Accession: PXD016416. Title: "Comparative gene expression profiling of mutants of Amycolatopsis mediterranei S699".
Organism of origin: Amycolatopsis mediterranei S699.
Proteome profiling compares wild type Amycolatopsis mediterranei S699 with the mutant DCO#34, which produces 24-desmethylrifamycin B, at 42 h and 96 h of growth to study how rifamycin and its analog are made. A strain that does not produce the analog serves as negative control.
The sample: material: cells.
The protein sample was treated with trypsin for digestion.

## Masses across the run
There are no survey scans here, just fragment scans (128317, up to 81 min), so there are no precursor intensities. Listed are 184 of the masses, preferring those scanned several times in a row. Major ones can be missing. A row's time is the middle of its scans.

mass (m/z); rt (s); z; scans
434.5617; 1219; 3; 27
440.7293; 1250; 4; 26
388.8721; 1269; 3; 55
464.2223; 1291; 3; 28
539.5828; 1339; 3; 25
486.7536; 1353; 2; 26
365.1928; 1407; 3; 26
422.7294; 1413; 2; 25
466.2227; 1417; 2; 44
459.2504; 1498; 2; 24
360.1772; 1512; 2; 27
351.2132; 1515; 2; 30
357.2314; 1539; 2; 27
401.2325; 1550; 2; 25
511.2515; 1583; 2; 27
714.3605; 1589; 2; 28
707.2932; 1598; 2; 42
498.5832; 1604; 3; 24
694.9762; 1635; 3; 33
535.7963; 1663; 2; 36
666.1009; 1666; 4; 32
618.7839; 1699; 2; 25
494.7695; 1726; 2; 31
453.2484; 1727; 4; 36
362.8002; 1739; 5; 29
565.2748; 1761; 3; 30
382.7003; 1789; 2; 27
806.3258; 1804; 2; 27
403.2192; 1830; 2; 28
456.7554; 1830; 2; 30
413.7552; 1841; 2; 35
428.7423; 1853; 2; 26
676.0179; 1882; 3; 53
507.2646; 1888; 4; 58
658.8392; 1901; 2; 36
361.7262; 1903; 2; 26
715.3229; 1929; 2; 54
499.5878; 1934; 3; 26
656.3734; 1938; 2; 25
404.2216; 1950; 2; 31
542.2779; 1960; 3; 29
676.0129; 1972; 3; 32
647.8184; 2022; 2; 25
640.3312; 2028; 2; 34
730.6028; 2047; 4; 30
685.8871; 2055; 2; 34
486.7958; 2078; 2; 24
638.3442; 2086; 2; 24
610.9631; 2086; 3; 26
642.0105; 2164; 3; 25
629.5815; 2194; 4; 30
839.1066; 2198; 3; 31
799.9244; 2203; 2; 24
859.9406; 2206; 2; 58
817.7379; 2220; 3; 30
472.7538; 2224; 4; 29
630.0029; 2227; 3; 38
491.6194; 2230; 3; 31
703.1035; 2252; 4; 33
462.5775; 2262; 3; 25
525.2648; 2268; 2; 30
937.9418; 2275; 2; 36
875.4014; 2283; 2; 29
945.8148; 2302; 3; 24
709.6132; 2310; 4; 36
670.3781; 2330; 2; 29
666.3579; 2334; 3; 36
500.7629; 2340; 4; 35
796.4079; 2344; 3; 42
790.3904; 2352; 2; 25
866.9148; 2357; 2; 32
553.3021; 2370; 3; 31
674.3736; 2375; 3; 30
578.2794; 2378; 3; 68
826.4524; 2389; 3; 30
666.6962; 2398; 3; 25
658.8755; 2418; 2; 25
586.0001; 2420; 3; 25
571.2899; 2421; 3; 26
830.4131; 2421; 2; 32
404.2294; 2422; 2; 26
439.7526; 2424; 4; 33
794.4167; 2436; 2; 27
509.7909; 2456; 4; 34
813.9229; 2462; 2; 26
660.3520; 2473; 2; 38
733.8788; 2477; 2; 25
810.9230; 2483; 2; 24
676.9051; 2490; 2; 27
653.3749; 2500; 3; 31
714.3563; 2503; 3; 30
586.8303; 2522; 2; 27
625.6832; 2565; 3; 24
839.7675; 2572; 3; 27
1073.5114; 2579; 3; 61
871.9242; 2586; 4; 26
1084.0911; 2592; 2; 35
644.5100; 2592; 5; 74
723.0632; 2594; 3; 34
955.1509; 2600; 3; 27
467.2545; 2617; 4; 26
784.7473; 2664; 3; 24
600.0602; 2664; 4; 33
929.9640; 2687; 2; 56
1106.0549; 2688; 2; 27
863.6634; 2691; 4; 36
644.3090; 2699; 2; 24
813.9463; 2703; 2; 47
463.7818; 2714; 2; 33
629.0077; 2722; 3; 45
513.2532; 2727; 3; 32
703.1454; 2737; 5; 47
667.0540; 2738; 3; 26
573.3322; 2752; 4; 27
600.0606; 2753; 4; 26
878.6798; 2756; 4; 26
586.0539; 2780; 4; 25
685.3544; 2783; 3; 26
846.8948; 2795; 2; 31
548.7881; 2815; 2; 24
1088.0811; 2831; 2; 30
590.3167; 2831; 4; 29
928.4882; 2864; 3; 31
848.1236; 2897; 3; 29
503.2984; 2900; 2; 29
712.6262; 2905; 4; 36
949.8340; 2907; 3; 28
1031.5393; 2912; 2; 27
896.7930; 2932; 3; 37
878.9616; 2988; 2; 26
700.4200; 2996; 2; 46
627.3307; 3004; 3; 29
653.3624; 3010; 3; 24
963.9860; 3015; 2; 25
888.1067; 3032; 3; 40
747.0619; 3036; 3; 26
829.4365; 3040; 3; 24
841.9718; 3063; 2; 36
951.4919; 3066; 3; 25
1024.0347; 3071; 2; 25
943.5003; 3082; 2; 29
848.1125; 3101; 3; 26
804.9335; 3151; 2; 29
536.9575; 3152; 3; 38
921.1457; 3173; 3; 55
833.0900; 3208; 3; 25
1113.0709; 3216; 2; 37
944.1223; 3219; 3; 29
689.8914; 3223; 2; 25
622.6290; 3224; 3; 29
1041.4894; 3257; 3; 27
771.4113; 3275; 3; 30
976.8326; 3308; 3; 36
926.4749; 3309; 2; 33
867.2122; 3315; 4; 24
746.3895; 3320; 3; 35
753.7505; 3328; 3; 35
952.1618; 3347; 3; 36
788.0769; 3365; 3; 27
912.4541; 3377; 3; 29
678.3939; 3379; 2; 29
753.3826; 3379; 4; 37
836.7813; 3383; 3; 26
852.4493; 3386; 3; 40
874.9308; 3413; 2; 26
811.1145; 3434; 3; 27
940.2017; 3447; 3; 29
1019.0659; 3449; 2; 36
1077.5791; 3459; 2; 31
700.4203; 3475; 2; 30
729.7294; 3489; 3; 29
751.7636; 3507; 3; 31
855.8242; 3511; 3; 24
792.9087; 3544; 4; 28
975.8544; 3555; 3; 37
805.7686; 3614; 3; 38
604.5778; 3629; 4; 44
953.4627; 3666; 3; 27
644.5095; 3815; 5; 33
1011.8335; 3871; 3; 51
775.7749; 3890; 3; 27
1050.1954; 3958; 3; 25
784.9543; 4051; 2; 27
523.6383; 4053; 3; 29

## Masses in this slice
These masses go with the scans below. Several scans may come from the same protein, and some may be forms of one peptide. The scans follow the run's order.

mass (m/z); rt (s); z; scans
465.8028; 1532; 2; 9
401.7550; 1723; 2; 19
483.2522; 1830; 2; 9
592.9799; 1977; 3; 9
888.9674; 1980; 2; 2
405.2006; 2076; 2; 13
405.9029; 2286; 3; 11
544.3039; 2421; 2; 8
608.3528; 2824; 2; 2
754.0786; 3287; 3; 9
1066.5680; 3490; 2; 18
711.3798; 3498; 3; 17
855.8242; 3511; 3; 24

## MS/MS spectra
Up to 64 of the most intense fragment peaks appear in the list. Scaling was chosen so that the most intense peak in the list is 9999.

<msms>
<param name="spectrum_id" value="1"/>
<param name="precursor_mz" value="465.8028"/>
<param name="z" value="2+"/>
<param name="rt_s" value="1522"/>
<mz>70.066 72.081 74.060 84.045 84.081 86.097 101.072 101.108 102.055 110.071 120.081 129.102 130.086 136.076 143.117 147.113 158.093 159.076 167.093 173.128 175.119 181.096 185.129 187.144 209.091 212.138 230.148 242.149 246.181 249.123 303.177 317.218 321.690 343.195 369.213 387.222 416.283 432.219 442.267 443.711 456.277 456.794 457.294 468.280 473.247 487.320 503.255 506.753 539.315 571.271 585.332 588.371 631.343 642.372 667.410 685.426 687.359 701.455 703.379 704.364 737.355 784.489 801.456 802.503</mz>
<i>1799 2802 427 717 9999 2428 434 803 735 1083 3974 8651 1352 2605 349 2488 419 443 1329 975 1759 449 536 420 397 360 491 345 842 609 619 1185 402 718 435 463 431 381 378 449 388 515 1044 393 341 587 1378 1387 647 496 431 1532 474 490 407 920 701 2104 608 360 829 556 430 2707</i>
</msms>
Interpretation: KTITAVAVK (99%)
Source protein: Chaperonin GroEL (groEL, A0A9R0U687)
Ions assigned: Imm-K-NH3 (84.081) | y1-H2O (129.102) | Imm-V (72.081) | y8 (802.503) | y1 (147.113) | Imm-L/I (86.097) | y7 (701.455) | y6 (588.371) | y1-NH3 (130.086) | y3 (317.218) | parent-NH3(2+) (457.294) | b7 (685.426) | y2 (246.181) | a1 (101.108) | int TAVA (343.195) | y5 (487.320) | b8 (784.489) | parent-H2O(2+) (456.794) | b2 (230.148) | int TITA (387.222) | y4 (416.283) | Imm-T (74.060) | b7-H2O (667.410) | b2-H2O (212.138) | int AVA (242.149)

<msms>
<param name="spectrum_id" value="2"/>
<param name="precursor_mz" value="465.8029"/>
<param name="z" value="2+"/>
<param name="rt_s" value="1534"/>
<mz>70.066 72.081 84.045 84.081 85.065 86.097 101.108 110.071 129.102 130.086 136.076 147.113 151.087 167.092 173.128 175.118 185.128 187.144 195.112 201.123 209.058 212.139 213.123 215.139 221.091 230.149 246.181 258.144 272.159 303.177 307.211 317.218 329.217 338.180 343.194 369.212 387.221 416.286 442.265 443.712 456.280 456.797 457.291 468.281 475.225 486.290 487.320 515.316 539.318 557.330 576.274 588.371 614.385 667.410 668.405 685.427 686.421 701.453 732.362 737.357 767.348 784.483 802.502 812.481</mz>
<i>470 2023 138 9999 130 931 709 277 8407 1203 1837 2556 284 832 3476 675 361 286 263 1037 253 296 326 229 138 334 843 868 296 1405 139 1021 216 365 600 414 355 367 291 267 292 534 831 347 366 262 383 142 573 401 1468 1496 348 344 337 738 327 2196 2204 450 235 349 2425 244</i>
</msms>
The same precursor as scan 1 and at about the same time. The peaks in common include scan 1's y1, y2, y3, y4, y5, y6, y7 and y8.
Interpretation: KTITAVAVK (99%)
Source protein: Chaperonin GroEL (groEL, A0A9R0U687)
Ions assigned: Imm-K-NH3 (84.081) | y1-H2O (129.102) | y1 (147.113) | y8 (802.502) | y7 (701.453) | Imm-V (72.081) | y6 (588.371) | y1-NH3 (130.086) | y3 (317.218) | Imm-L/I (86.097) | y2 (246.181) | parent-NH3(2+) (457.291) | b7 (685.427) | a1 (101.108) | int TAVA (343.194) | parent-H2O(2+) (456.797) | y5 (487.320) | y4 (416.286) | int TITA (387.221) | b8 (784.483) | b6 (614.385) | b7-H2O (667.410) | b2 (230.149) | b2-NH3 (213.123) | b2-H2O (212.139) | int TAV (272.159) | b5 (515.316)
Likely also present: SLGVTGDQR, charge 2, m/z 466.74; its peaks: y1 (175.118) | b2 (201.123) | b3 (258.144) | y2 (303.177) | y4 (475.225) | y5 (576.274) | y7 (732.362)

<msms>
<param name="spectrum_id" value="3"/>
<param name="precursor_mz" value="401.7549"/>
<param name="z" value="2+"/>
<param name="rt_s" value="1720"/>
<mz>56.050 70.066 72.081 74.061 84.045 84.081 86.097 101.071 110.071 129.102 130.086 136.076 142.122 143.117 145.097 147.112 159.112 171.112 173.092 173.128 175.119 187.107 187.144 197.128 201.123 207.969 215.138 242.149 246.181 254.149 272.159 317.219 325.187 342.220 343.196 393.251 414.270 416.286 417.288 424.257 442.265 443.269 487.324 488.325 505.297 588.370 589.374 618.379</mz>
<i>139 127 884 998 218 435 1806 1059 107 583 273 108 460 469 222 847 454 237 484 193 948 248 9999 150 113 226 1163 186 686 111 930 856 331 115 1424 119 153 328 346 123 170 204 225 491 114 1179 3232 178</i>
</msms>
Relative to scan 1, the neutral mass is about 128.10 Da lighter. The peaks in common include scan 1's y1, y2, y3, y4, y5 and y6.
Interpretation: TITAVAVK (99%)
Source protein: Chaperonin GroEL (groEL, A0A9R0U687)
Ions assigned: a2 (187.144) | Imm-L/I (86.097) | int TAVA (343.196) | y6 (588.370) | b2 (215.138) | a1 (74.061) | int TAV (272.159) | Imm-V (72.081) | y3 (317.219) | y1 (147.112) | y2 (246.181) | y1-H2O (129.102) | int TA (173.092) | int AV-CO (143.117) | Imm-K-NH3 (84.081) | y4 (416.286) | y1-NH3 (130.086) | int AV (171.112) | y5 (487.324) | int TA-CO (145.097) | int AVA (242.149) | b2-H2O (197.128) | int TAV-H2O (254.149)

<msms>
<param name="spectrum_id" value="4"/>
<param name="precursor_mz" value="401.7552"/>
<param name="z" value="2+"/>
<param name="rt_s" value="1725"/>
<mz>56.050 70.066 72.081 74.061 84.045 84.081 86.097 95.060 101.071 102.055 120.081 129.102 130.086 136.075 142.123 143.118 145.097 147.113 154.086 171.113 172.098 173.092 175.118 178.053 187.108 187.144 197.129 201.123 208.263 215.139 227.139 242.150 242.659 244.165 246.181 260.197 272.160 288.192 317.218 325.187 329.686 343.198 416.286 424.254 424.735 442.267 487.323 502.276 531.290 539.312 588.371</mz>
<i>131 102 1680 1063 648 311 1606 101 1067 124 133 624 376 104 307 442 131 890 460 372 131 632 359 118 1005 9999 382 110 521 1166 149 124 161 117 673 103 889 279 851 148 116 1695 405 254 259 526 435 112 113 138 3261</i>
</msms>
Same precursor as scan 3 and at about the same time. The peaks in common include scan 3's b2, y1, y2, y3, y4, y5 and y6.
Interpretation: TITAVAVK (99%)
Source protein: Chaperonin GroEL (groEL, A0A9R0U687)
Ions assigned: a2 (187.144) | y6 (588.371) | int TAVA (343.198) | Imm-V (72.081) | Imm-L/I (86.097) | b2 (215.139) | a1 (74.061) | y1 (147.113) | int TAV (272.160) | y3 (317.218) | y2 (246.181) | int TA (173.092) | y1-H2O (129.102) | int AV-CO (143.118) | y5 (487.323) | y4 (416.286) | b2-H2O (197.129) | y1-NH3 (130.086) | int AV (171.113) | Imm-K-NH3 (84.081) | a3 (288.192) | b6-H2O (539.312) | int TA-CO (145.097) | int AVA (242.150) | y5(2+) (244.165)

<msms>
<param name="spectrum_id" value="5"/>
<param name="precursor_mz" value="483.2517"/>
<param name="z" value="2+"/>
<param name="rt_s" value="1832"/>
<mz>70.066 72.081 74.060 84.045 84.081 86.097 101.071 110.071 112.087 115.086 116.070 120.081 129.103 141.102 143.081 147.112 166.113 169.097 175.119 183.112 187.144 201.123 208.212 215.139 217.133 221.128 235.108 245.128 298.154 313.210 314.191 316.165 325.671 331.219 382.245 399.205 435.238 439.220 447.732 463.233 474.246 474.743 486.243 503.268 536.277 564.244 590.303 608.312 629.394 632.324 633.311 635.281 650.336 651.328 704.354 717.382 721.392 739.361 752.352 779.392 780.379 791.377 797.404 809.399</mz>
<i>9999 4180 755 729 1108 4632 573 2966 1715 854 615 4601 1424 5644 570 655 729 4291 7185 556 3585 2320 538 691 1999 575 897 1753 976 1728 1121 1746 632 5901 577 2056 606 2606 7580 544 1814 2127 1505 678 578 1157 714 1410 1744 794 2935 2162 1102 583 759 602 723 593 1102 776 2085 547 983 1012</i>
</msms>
Interpretation: APFFGDRR (99%)
Source protein: Chaperonin GroEL (groEL, A0A9R0U687)
Ions assigned: Imm-P (70.066) | y7(2+) (447.732) | y1 (175.119) | y2 (331.219) | a2 (141.102) | Imm-F (120.081) | b2 (169.097) | y5-NH3 (633.311) | y7-NH3(2+) (439.220) | b6 (635.281) | parent-H2O(2+) 13C (474.743) | y6-NH3 (780.379) | y6(2+) (399.205) | int PF-CO (217.133) | parent-H2O(2+) (474.246) | int PF (245.128) | b3 (316.165) | y2-H2O (313.210) | Imm-R-NH3 (112.087) | y4-NH3 (486.243) | int PFFGD (564.244) | y2-NH3 (314.191) | y5 (650.336) | y6 (797.404) | b3-H2O (298.154) | y5-H2O (632.324) | y6-H2O (779.392) | y4 (503.268) | y5(2+) (325.671) | a4 (435.238) | b7 (791.377) | b4 (463.233)

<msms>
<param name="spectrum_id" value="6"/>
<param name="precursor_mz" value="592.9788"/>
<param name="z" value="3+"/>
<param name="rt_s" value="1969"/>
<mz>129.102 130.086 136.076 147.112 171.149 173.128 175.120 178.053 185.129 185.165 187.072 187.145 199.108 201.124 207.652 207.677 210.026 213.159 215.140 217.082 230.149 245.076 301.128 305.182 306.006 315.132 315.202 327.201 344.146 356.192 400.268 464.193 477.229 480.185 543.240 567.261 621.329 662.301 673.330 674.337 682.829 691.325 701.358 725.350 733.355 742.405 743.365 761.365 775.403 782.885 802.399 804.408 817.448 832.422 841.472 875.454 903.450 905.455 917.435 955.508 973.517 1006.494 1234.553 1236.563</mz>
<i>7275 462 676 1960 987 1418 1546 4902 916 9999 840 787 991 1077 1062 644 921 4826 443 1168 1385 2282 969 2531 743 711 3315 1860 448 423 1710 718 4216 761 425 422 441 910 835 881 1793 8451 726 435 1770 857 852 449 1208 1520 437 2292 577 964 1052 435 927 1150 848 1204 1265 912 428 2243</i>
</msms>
Interpretation: IVVTKDDTTIVDGDGTK (99%)
Source protein: Chaperonin GroEL (groEL, A0A9R0U687)
Ions assigned: a2 (185.165) | y7 (691.325) | y1-H2O (129.102) | b2 (213.159) | y5 (477.229) | y3 (305.182) | y8 (804.408) | y12 (1236.563) | y1 (147.112) | y13(2+) (682.829) | y14(2+) (733.355) | y15(2+) (782.885) | int VT-CO (173.128) | y2-H2O (230.149) | b9 (973.517) | b9-H2O (955.508) | int DT (217.082) | y9 (905.455) | int VT (201.124) | y16(2+) (832.422) | y10 (1006.494) | int TI-CO (187.145) | y1-NH3 (130.086) | int TI (215.140)

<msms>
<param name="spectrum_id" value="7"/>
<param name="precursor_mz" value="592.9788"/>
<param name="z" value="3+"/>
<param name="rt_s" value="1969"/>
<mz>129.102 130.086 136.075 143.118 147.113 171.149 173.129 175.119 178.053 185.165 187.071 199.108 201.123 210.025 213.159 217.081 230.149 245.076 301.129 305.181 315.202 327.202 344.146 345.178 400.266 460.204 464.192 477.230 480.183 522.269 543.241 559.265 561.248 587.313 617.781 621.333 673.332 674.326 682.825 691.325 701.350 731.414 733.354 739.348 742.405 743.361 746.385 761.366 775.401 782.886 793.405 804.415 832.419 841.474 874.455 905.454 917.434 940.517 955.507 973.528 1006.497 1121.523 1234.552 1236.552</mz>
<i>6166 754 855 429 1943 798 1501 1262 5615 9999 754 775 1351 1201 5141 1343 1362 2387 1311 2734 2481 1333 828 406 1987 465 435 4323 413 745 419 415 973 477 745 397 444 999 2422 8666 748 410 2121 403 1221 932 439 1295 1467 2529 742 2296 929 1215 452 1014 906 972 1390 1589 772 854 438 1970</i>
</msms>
The same precursor as scan 6 and at about the same time. Recurring here: that scan's y8, y9, y10, y12, y13(2+), y14(2+), y15(2+) and y16(2+).
Interpretation: IVVTKDDTTIVDGDGTK (99%)
Source protein: Chaperonin GroEL (groEL, A0A9R0U687)
Ions assigned: a2 (185.165) | y7 (691.325) | y1-H2O (129.102) | b2 (213.159) | y5 (477.230) | y3 (305.181) | y15(2+) (782.886) | y13(2+) (682.825) | y8 (804.415) | y14(2+) (733.354) | y12 (1236.552) | y1 (147.113) | b9 (973.528) | int VT-CO (173.129) | b9-H2O (955.507) | y2-H2O (230.149) | int VT (201.123) | int DT (217.081) | y9 (905.454) | y13-NH3(2+) (674.326) | y16(2+) (832.419) | y11 (1121.523) | y10 (1006.497) | y1-NH3 (130.086) | y5-NH3 (460.204) | int TKD (345.178)

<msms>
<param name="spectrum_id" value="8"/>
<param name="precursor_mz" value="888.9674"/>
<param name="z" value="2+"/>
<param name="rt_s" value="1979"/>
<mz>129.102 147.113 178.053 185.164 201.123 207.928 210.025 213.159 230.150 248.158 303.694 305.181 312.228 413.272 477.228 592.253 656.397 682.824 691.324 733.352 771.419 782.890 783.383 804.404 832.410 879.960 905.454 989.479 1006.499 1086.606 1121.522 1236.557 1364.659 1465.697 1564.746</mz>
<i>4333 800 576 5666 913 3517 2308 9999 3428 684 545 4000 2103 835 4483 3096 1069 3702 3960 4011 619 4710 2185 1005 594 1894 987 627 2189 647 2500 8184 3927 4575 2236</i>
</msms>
The same neutral mass as scan 6, in a different charge state and at about the same time. Recurring here: that scan's y8, y9, y10, y12, y13(2+), y14(2+), y15(2+) and y16(2+).
Interpretation: IVVTKDDTTIVDGDGTK (99%)
Source protein: Chaperonin GroEL (groEL, A0A9R0U687)
Ions assigned: b2 (213.159) | y12 (1236.557) | a2 (185.164) | y15(2+) (782.890) | y14 (1465.697) | y5 (477.228) | y1-H2O (129.102) | y14(2+) (733.352) | y3 (305.181) | y7 (691.324) | y13 (1364.659) | y13(2+) (682.824) | y2-H2O (230.150) | y6 (592.253) | y11 (1121.522) | y15 (1564.746) | y10 (1006.499) | b3 (312.228) | parent-H2O(2+) (879.960) | b6 (656.397) | y8 (804.404) | y9 (905.454) | int VT (201.123) | b4 (413.272) | y1 (147.113) | y2 (248.158) | b10 (1086.606) | y10-NH3 (989.479) | b7 (771.419) | y16(2+) (832.410)

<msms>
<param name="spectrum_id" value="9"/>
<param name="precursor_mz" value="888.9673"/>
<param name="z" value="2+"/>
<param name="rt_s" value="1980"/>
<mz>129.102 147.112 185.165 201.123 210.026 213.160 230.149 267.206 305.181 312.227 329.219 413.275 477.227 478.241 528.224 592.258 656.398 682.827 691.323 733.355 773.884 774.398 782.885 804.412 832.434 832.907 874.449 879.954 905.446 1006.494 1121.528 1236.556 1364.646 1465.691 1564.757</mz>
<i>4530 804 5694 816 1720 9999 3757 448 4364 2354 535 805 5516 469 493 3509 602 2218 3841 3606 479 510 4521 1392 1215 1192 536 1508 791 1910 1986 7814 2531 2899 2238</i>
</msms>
Same precursor as scan 8 and at about the same time. Shared peaks include scan 8's y11, y12, y13, y13(2+), y14, y14(2+), y15 and y15(2+).
Interpretation: IVVTKDDTTIVDGDGTK (99%)
Source protein: Chaperonin GroEL (groEL, A0A9R0U687)
Ions assigned: b2 (213.160) | y12 (1236.556) | a2 (185.165) | y5 (477.227) | y1-H2O (129.102) | y15(2+) (782.885) | y3 (305.181) | y7 (691.323) | y2-H2O (230.149) | y14(2+) (733.355) | y6 (592.258) | y14 (1465.691) | y13 (1364.646) | b3 (312.227) | y15 (1564.757) | y13(2+) (682.827) | y11 (1121.528) | y10 (1006.494) | parent-H2O(2+) (879.954) | y8 (804.412) | y16(2+) (832.434) | int VT (201.123) | b4 (413.275) | y1 (147.112) | y9 (905.446) | b6 (656.398) | int VTK (329.219) | y15-H2O(2+) (773.884)

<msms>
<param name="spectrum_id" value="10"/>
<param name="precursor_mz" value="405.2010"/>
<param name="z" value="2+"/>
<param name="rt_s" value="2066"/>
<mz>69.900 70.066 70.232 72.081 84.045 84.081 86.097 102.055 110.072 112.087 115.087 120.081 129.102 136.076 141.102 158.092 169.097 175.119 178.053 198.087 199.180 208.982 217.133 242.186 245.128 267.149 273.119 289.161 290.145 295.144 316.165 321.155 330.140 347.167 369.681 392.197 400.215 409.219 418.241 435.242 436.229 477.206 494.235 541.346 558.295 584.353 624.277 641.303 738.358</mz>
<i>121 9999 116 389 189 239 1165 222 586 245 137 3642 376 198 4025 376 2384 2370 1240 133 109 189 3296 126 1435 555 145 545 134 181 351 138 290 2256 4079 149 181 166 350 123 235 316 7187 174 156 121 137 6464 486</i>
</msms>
Relative to scan 5, this peptide measures about 156.10 Da lighter. Recurring here: scan 5's b2, b3 and y1. Moved by the same mass, divided by the ion's charge: that scan's y4 to 347.167 (y3 here), y5 to 494.235 (y4 here), y6 to 641.303 (y5 here), y6(2+) to 321.155 (y5(2+) here), y7(2+) to 369.681 (y6(2+) here).
Interpretation: APFFGDR (99%)
Source protein: Chaperonin GroEL (groEL, A0A9R0U687)
Ions assigned: Imm-P (70.066) | y4 (494.235) | y5 (641.303) | y6(2+) (369.681) | a2 (141.102) | Imm-F (120.081) | int PF-CO (217.133) | b2 (169.097) | y1 (175.119) | y3 (347.167) | int PF (245.128) | int FF-CO (267.149) | y6 (738.358) | y1-NH3 (158.092) | b3 (316.165) | y4-NH3 (477.206) | y3-NH3 (330.140) | Imm-R-NH3 (112.087) | int FF (295.144) | int PFF (392.197) | y2-NH3 (273.119) | y5(2+) (321.155) | y5-NH3 (624.277) | y2 (290.145)

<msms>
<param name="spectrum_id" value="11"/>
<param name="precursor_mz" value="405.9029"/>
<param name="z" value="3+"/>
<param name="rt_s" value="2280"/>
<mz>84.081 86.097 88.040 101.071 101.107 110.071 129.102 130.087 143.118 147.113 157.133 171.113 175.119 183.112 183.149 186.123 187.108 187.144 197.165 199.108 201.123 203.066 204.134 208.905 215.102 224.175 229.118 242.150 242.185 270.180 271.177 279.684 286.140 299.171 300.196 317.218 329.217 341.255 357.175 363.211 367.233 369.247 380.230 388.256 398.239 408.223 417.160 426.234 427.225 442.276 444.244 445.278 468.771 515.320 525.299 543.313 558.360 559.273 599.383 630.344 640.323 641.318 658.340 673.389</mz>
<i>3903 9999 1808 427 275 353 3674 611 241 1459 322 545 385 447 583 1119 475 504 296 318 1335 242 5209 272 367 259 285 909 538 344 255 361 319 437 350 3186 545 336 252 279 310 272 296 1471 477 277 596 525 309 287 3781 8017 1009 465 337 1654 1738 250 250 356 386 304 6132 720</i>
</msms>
Interpretation: KLSDVDLGALGK (99%)
Source protein: Chaperonin GroEL (groEL, A0A9R0U687)
Ions assigned: Imm-L/I (86.097) | y5 (445.278) | b6 (658.340) | y2 (204.134) | Imm-K-NH3 (84.081) | b4 (444.244) | y1-H2O (129.102) | y3 (317.218) | Imm-D (88.040) | y6 (558.360) | b5 (543.313) | y4 (388.256) | y1 (147.113) | int LS (201.123) | y2-H2O (186.123) | int LGA (242.150) | y7 (673.389) | y1-NH3 (130.087) | int SDVD (417.160) | int LG (171.113) | b3 (329.217) | b2 (242.185) | b4-H2O (426.234) | y2-NH3 (187.108) | a5 (515.320) | int LS-H2O (183.112) | int GALG (299.171) | b6-H2O (640.323) | int DV (215.102) | y6(2+) (279.684) | a6 (630.344) | b5-H2O (525.299) | int DLG (286.140) | b6-NH3 (641.318) | int DL (229.118) | a1 (101.107) | b2-H2O (224.175) | int DLGA (357.175) | int SD (203.066) | int LG-CO (143.118)

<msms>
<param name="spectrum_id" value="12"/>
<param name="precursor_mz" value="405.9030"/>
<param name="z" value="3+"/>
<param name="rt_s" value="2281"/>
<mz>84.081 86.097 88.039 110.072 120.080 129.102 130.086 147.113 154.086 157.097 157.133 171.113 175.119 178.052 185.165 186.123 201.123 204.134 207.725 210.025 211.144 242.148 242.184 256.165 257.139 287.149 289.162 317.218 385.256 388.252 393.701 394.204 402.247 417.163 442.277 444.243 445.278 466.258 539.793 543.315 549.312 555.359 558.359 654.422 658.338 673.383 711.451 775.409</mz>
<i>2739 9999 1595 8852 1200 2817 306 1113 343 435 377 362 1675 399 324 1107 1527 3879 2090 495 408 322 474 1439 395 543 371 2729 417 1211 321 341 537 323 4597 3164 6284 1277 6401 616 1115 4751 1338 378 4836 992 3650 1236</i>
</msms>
Same precursor as scan 11 and at about the same time. The peaks in common include that scan's b6, y1, y2, y3, y4, y5, y6 and y7.
Interpretation: KLSDVDLGALGK (99%)
Source protein: Chaperonin GroEL (groEL, A0A9R0U687)
Ions assigned: Imm-L/I (86.097) | y5 (445.278) | b6 (658.338) | y2 (204.134) | b4 (444.243) | y1-H2O (129.102) | Imm-K-NH3 (84.081) | y3 (317.218) | Imm-D (88.039) | int LS (201.123) | y6 (558.359) | y4 (388.252) | y1 (147.113) | y2-H2O (186.123) | y7 (673.383) | b5 (543.315) | b2 (242.184) | int LG (171.113) | int SDVD (417.163) | int LGA (242.148) | y1-NH3 (130.086)

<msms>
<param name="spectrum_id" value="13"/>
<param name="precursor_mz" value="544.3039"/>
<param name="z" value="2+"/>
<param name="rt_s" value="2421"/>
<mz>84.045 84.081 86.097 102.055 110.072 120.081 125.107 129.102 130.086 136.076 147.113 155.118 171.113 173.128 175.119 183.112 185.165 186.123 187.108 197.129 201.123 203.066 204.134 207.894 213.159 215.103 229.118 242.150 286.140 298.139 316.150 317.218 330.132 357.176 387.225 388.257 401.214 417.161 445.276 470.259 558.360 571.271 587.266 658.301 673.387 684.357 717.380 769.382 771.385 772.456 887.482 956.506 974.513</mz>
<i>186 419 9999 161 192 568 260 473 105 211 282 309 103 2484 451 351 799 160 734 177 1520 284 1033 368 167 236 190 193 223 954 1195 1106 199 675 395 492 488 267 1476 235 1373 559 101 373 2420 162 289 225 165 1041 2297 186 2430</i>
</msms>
Against scan 11, the neutral mass is about 128.09 Da lighter. Recurring here: that scan's y1, y2, y3, y4, y5, y6 and y7. Shifted by that mass: scan 11's b3 to 201.123 (b2 here), b4 to 316.150 (b3 here).
Interpretation: LSDVDLGALGK (99%)
Source protein: Chaperonin GroEL (groEL, A0A9R0U687)
Ions assigned: Imm-L/I (86.097) | a2 (173.128) | y10 (974.513) | y7 (673.387) | y9 (887.482) | b2 (201.123) | y5 (445.276) | y6 (558.360) | b3 (316.150) | y3 (317.218) | y8 (772.456) | y2 (204.134) | b3-H2O (298.139) | y2-NH3 (187.108) | int DLGA (357.176) | y4 (388.257) | y1-H2O (129.102) | Imm-K-NH3 (84.081) | b2-H2O (183.112) | int SD (203.066) | y1 (147.113) | int SDVD (417.161) | int DV (215.103) | int DLG (286.140) | int DVD (330.132) | int LGA (242.150) | int DL (229.118) | y10-H2O (956.506) | b8 (771.385) | y2-H2O (186.123) | y1-NH3 (130.086) | int LG (171.113)

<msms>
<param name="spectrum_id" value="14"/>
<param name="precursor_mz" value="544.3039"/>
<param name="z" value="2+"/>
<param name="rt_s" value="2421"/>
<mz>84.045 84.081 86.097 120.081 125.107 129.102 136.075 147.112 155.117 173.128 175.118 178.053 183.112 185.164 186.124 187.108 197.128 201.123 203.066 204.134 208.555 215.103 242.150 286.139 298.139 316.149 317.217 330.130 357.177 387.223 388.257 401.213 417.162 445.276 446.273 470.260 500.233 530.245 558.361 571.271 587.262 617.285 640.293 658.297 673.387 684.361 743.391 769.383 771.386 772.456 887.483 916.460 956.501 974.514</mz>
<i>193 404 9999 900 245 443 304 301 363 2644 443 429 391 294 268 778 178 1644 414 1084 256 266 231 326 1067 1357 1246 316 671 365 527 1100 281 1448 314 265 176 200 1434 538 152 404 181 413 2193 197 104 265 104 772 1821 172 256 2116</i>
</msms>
The same precursor as scan 13 and at about the same time. The peaks in common include scan 13's y3, y4, y5, y6, y7, y8, y9 and y10.
Interpretation: LSDVDLGALGK (99%)
Source protein: Chaperonin GroEL (groEL, A0A9R0U687)
Ions assigned: Imm-L/I (86.097) | a2 (173.128) | y7 (673.387) | y10 (974.514) | y9 (887.483) | b2 (201.123) | y5 (445.276) | y6 (558.361) | b3 (316.149) | y3 (317.217) | y2 (204.134) | b3-H2O (298.139) | y2-NH3 (187.108) | y8 (772.456) | int DLGA (357.177) | y4 (388.257) | y1-H2O (129.102) | int SD (203.066) | Imm-K-NH3 (84.081) | b2-H2O (183.112) | int DLG (286.139) | int DVD (330.130) | y1 (147.112) | int SDVD (417.162) | y2-H2O (186.124) | int DV (215.103) | y10-H2O (956.501) | int LGA (242.150) | b5 (530.245) | b8 (771.386) | a8 (743.391)

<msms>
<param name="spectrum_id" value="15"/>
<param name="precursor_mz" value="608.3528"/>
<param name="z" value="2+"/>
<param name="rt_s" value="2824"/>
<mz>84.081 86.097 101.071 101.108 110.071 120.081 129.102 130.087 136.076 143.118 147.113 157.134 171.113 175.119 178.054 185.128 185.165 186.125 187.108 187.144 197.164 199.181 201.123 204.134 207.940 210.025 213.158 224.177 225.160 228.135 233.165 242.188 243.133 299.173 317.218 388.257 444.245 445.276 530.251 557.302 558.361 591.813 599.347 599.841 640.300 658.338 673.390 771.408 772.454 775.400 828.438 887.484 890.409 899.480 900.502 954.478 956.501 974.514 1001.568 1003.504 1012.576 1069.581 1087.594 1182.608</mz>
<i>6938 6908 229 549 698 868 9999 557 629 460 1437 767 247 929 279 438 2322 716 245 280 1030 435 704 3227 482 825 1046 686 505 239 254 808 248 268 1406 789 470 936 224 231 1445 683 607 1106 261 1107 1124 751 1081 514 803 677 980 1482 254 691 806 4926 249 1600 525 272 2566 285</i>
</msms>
The same neutral mass as scan 12, at another charge, but 9 min later. The peaks in common include scan 12's b6, y1, y2, y3, y4, y5, y6 and y7.
Interpretation: KLSDVDLGALGK (99%)
Source protein: Chaperonin GroEL (groEL, A0A9R0U687)
Ions assigned: y1-H2O (129.102) | Imm-K-NH3 (84.081) | Imm-L/I (86.097) | y10 (974.514) | y2 (204.134) | y11 (1087.594) | b9 (899.480) | y6 (558.361) | y1 (147.113) | y3 (317.218) | y7 (673.390) | b6 (658.338) | parent-NH3(2+) (599.841) | y8 (772.454) | y5 (445.276) | b2 (242.188) | y10-H2O (956.501) | b8 (828.438) | y4 (388.257) | int AL-CO (157.134) | y2-H2O (186.125) | int LS (201.123) | b2-H2O (224.177) | y9 (887.484) | parent-H2O(2+) (599.347) | y1-NH3 (130.087) | a1 (101.108) | b10 (1012.576) | b2-NH3 (225.160) | b4 (444.245) | int LG-CO (143.118) | int AL (185.128) | b11 (1069.581) | int GALG (299.173) | int LG (171.113) | y2-NH3 (187.108)

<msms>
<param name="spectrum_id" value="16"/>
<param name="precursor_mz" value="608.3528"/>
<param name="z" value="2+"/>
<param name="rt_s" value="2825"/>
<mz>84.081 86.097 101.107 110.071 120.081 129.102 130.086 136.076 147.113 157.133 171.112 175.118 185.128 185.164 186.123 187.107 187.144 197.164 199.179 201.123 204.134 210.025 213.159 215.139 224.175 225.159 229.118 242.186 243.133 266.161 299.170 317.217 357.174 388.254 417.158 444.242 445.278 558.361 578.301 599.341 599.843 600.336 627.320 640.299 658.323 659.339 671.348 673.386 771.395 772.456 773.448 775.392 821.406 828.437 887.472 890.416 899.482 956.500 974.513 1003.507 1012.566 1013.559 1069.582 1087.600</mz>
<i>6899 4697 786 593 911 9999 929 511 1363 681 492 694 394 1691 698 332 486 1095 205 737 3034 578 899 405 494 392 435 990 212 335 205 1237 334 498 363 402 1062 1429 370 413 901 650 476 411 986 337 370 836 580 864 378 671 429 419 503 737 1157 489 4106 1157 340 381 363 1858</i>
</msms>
Same precursor as scan 15 and at about the same time. Shared peaks include scan 15's y4, y5, y6, y7, y8, y9, y10 and y11.
Interpretation: KLSDVDLGALGK (99%)
Source protein: Chaperonin GroEL (groEL, A0A9R0U687)
Ions assigned: y1-H2O (129.102) | Imm-K-NH3 (84.081) | Imm-L/I (86.097) | y10 (974.513) | y2 (204.134) | y11 (1087.600) | y6 (558.361) | y1 (147.113) | y3 (317.217) | b9 (899.482) | y5 (445.278) | b2 (242.186) | y1-NH3 (130.086) | parent-NH3(2+) (599.843) | y8 (772.456) | y7 (673.386) | a1 (101.107) | int LS (201.123) | y2-H2O (186.123) | int AL-CO (157.133) | y9 (887.472) | y4 (388.254) | b2-H2O (224.175) | int LG (171.112) | y10-H2O (956.500) | int DL (229.118) | b8 (828.437) | parent-H2O(2+) (599.341) | b4 (444.242) | int AL (185.128) | b2-NH3 (225.159) | int SDVD (417.158) | b11 (1069.582) | b10 (1012.566) | int DLGA (357.174) | y2-NH3 (187.107) | int GALG (299.170)

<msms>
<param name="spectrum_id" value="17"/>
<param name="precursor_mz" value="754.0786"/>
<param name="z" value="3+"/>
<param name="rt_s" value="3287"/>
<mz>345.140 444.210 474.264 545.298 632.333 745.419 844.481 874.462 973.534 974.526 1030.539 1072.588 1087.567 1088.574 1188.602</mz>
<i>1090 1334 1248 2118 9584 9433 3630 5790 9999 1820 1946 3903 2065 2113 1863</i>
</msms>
Interpretation: KAFLDDLAVVTGGEVISAEIGR (90%)
Source protein: Chaperonin GroEL (groEL, A0A9R0U687)
Ions assigned: b9 (973.534) | y6 (632.333) | y7 (745.419) | b8 (874.462) | b10 (1072.588) | y8 (844.481) | y5 (545.298) | y11 13C (1088.574) | y11 (1087.567) | y10 (1030.539) | y12 (1188.602) | y4 (474.264) | int TGGE (345.140)

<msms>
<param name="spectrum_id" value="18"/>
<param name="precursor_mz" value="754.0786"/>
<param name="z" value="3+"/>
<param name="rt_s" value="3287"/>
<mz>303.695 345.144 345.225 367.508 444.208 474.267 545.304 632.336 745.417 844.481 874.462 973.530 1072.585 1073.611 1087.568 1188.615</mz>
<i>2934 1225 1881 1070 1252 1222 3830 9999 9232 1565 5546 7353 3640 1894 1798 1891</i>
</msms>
Same precursor as scan 17 and at about the same time. Shared peaks include scan 17's b10, y4, y5, y6, y7, y8, y11 and y12.
Interpretation: KAFLDDLAVVTGGEVISAEIGR (90%)
Source protein: Chaperonin GroEL (groEL, A0A9R0U687)
Ions assigned: y6 (632.336) | y7 (745.417) | b9 (973.530) | b8 (874.462) | y5 (545.304) | b10 (1072.585) | y12 (1188.615) | y3 (345.225) | y11 (1087.568) | y8 (844.481) | y4 (474.267)

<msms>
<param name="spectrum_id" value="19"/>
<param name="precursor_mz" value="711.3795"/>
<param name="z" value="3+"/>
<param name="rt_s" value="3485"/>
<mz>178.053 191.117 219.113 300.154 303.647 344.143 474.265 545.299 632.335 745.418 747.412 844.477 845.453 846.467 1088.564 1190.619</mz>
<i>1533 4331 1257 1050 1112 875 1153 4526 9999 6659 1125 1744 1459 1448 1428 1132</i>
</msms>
Against scan 17, this peptide measures about 128.10 Da lighter. The peaks in common include that scan's y4, y5, y6, y7 and y8.
Interpretation: AFLDDLAVVTGGEVISAEIGR (90%)
Source protein: Chaperonin GroEL (groEL, A0A9R0U687)
Ions assigned: y6 (632.335) | y7 (745.418) | y5 (545.299) | a2 (191.117) | y8 (844.477) | b2 (219.113) | y4 (474.265) | int DLA (300.154) | int LDD (344.143)

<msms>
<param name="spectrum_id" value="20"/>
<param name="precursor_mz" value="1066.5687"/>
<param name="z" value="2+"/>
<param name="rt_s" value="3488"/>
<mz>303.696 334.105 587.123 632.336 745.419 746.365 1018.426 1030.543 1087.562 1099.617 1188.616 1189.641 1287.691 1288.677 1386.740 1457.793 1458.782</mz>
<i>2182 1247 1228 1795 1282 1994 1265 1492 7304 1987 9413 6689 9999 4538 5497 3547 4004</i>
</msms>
Relative to scan 17, the neutral mass is about 128.09 Da lighter. The peaks in common include scan 17's y6, y7, y10, y11 and y12. Moved by the same mass: scan 17's b8 to 746.365 (b7 here).
Interpretation: AFLDDLAVVTGGEVISAEIGR (90%)
Source protein: Chaperonin GroEL (groEL, A0A9R0U687)
Ions assigned: y13 (1287.691) | y12 (1188.616) | y11 (1087.562) | y14 (1386.740) | y15 (1457.793) | b7 (746.365) | y6 (632.336) | y10 (1030.543) | y7 (745.419)

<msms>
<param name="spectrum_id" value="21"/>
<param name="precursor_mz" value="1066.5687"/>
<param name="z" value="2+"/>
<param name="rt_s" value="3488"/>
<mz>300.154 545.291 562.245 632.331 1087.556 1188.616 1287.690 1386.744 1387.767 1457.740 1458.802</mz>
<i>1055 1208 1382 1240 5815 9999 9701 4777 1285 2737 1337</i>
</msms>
The same precursor as scan 20 and at about the same time. Recurring here: that scan's y6, y11, y12, y13 and y14.
Interpretation: AFLDDLAVVTGGEVISAEIGR (90%)
Source protein: Chaperonin GroEL (groEL, A0A9R0U687)
Ions assigned: y12 (1188.616) | y13 (1287.690) | y11 (1087.556) | y14 (1386.744) | b5 (562.245) | y6 (632.331) | y5 (545.291) | int DLA (300.154)

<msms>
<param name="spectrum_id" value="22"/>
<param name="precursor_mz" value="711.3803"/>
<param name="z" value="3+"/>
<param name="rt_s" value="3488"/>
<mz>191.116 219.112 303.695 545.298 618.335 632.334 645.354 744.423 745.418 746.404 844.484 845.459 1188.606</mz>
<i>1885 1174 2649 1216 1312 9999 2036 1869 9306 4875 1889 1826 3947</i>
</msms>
The same precursor as scan 19 and at about the same time. Shared peaks include scan 19's b2, y5, y6, y7 and y8.
Interpretation: AFLDDLAVVTGGEVISAEIGR (90%)
Source protein: Chaperonin GroEL (groEL, A0A9R0U687)
Ions assigned: y6 (632.334) | y7 (745.418) | y12 (1188.606) | y8 (844.484) | a2 (191.116) | y5 (545.298) | b2 (219.112)

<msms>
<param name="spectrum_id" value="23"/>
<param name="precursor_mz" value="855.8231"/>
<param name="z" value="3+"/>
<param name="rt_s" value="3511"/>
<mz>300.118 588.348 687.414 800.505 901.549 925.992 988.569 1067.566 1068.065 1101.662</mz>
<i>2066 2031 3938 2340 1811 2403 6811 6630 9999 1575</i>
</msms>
Interpretation: KPLLIIAEDVDGEALSTLVVNSLR (90%)
Source protein: Chaperonin GroEL (groEL, A0A9R0U687)
Ions assigned: y9 (988.569) | y6 (687.414) | y7 (800.505) | y5 (588.348) | y8 (901.549) | y10 (1101.662)

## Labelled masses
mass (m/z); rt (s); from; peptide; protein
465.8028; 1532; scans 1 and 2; KTITAVAVK; groEL
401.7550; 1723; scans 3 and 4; TITAVAVK; groEL
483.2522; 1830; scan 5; APFFGDRR; groEL
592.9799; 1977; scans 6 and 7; IVVTKDDTTIVDGDGTK; groEL
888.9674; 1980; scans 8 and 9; IVVTKDDTTIVDGDGTK; groEL
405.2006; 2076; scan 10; APFFGDR; groEL
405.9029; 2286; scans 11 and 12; KLSDVDLGALGK; groEL
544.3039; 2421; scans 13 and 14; LSDVDLGALGK; groEL
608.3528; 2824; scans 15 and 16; KLSDVDLGALGK; groEL
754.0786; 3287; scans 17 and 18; KAFLDDLAVVTGGEVISAEIGR; groEL
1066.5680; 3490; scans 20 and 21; AFLDDLAVVTGGEVISAEIGR; groEL
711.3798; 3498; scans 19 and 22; AFLDDLAVVTGGEVISAEIGR; groEL
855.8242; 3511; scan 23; KPLLIIAEDVDGEALSTLVVNSLR; groEL

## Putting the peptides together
- Scans 1, 2, 3, 4, 5, 6, 7, 8, 9, 10, 11, 12, 13, 14, 15, 16, 17, 18, 19, 20, 21, 22 and 23: 10 peptides of Chaperonin GroEL (groEL, A0A9R0U687). These scans cover residues 243-317 and 321-337 of its 537 residues.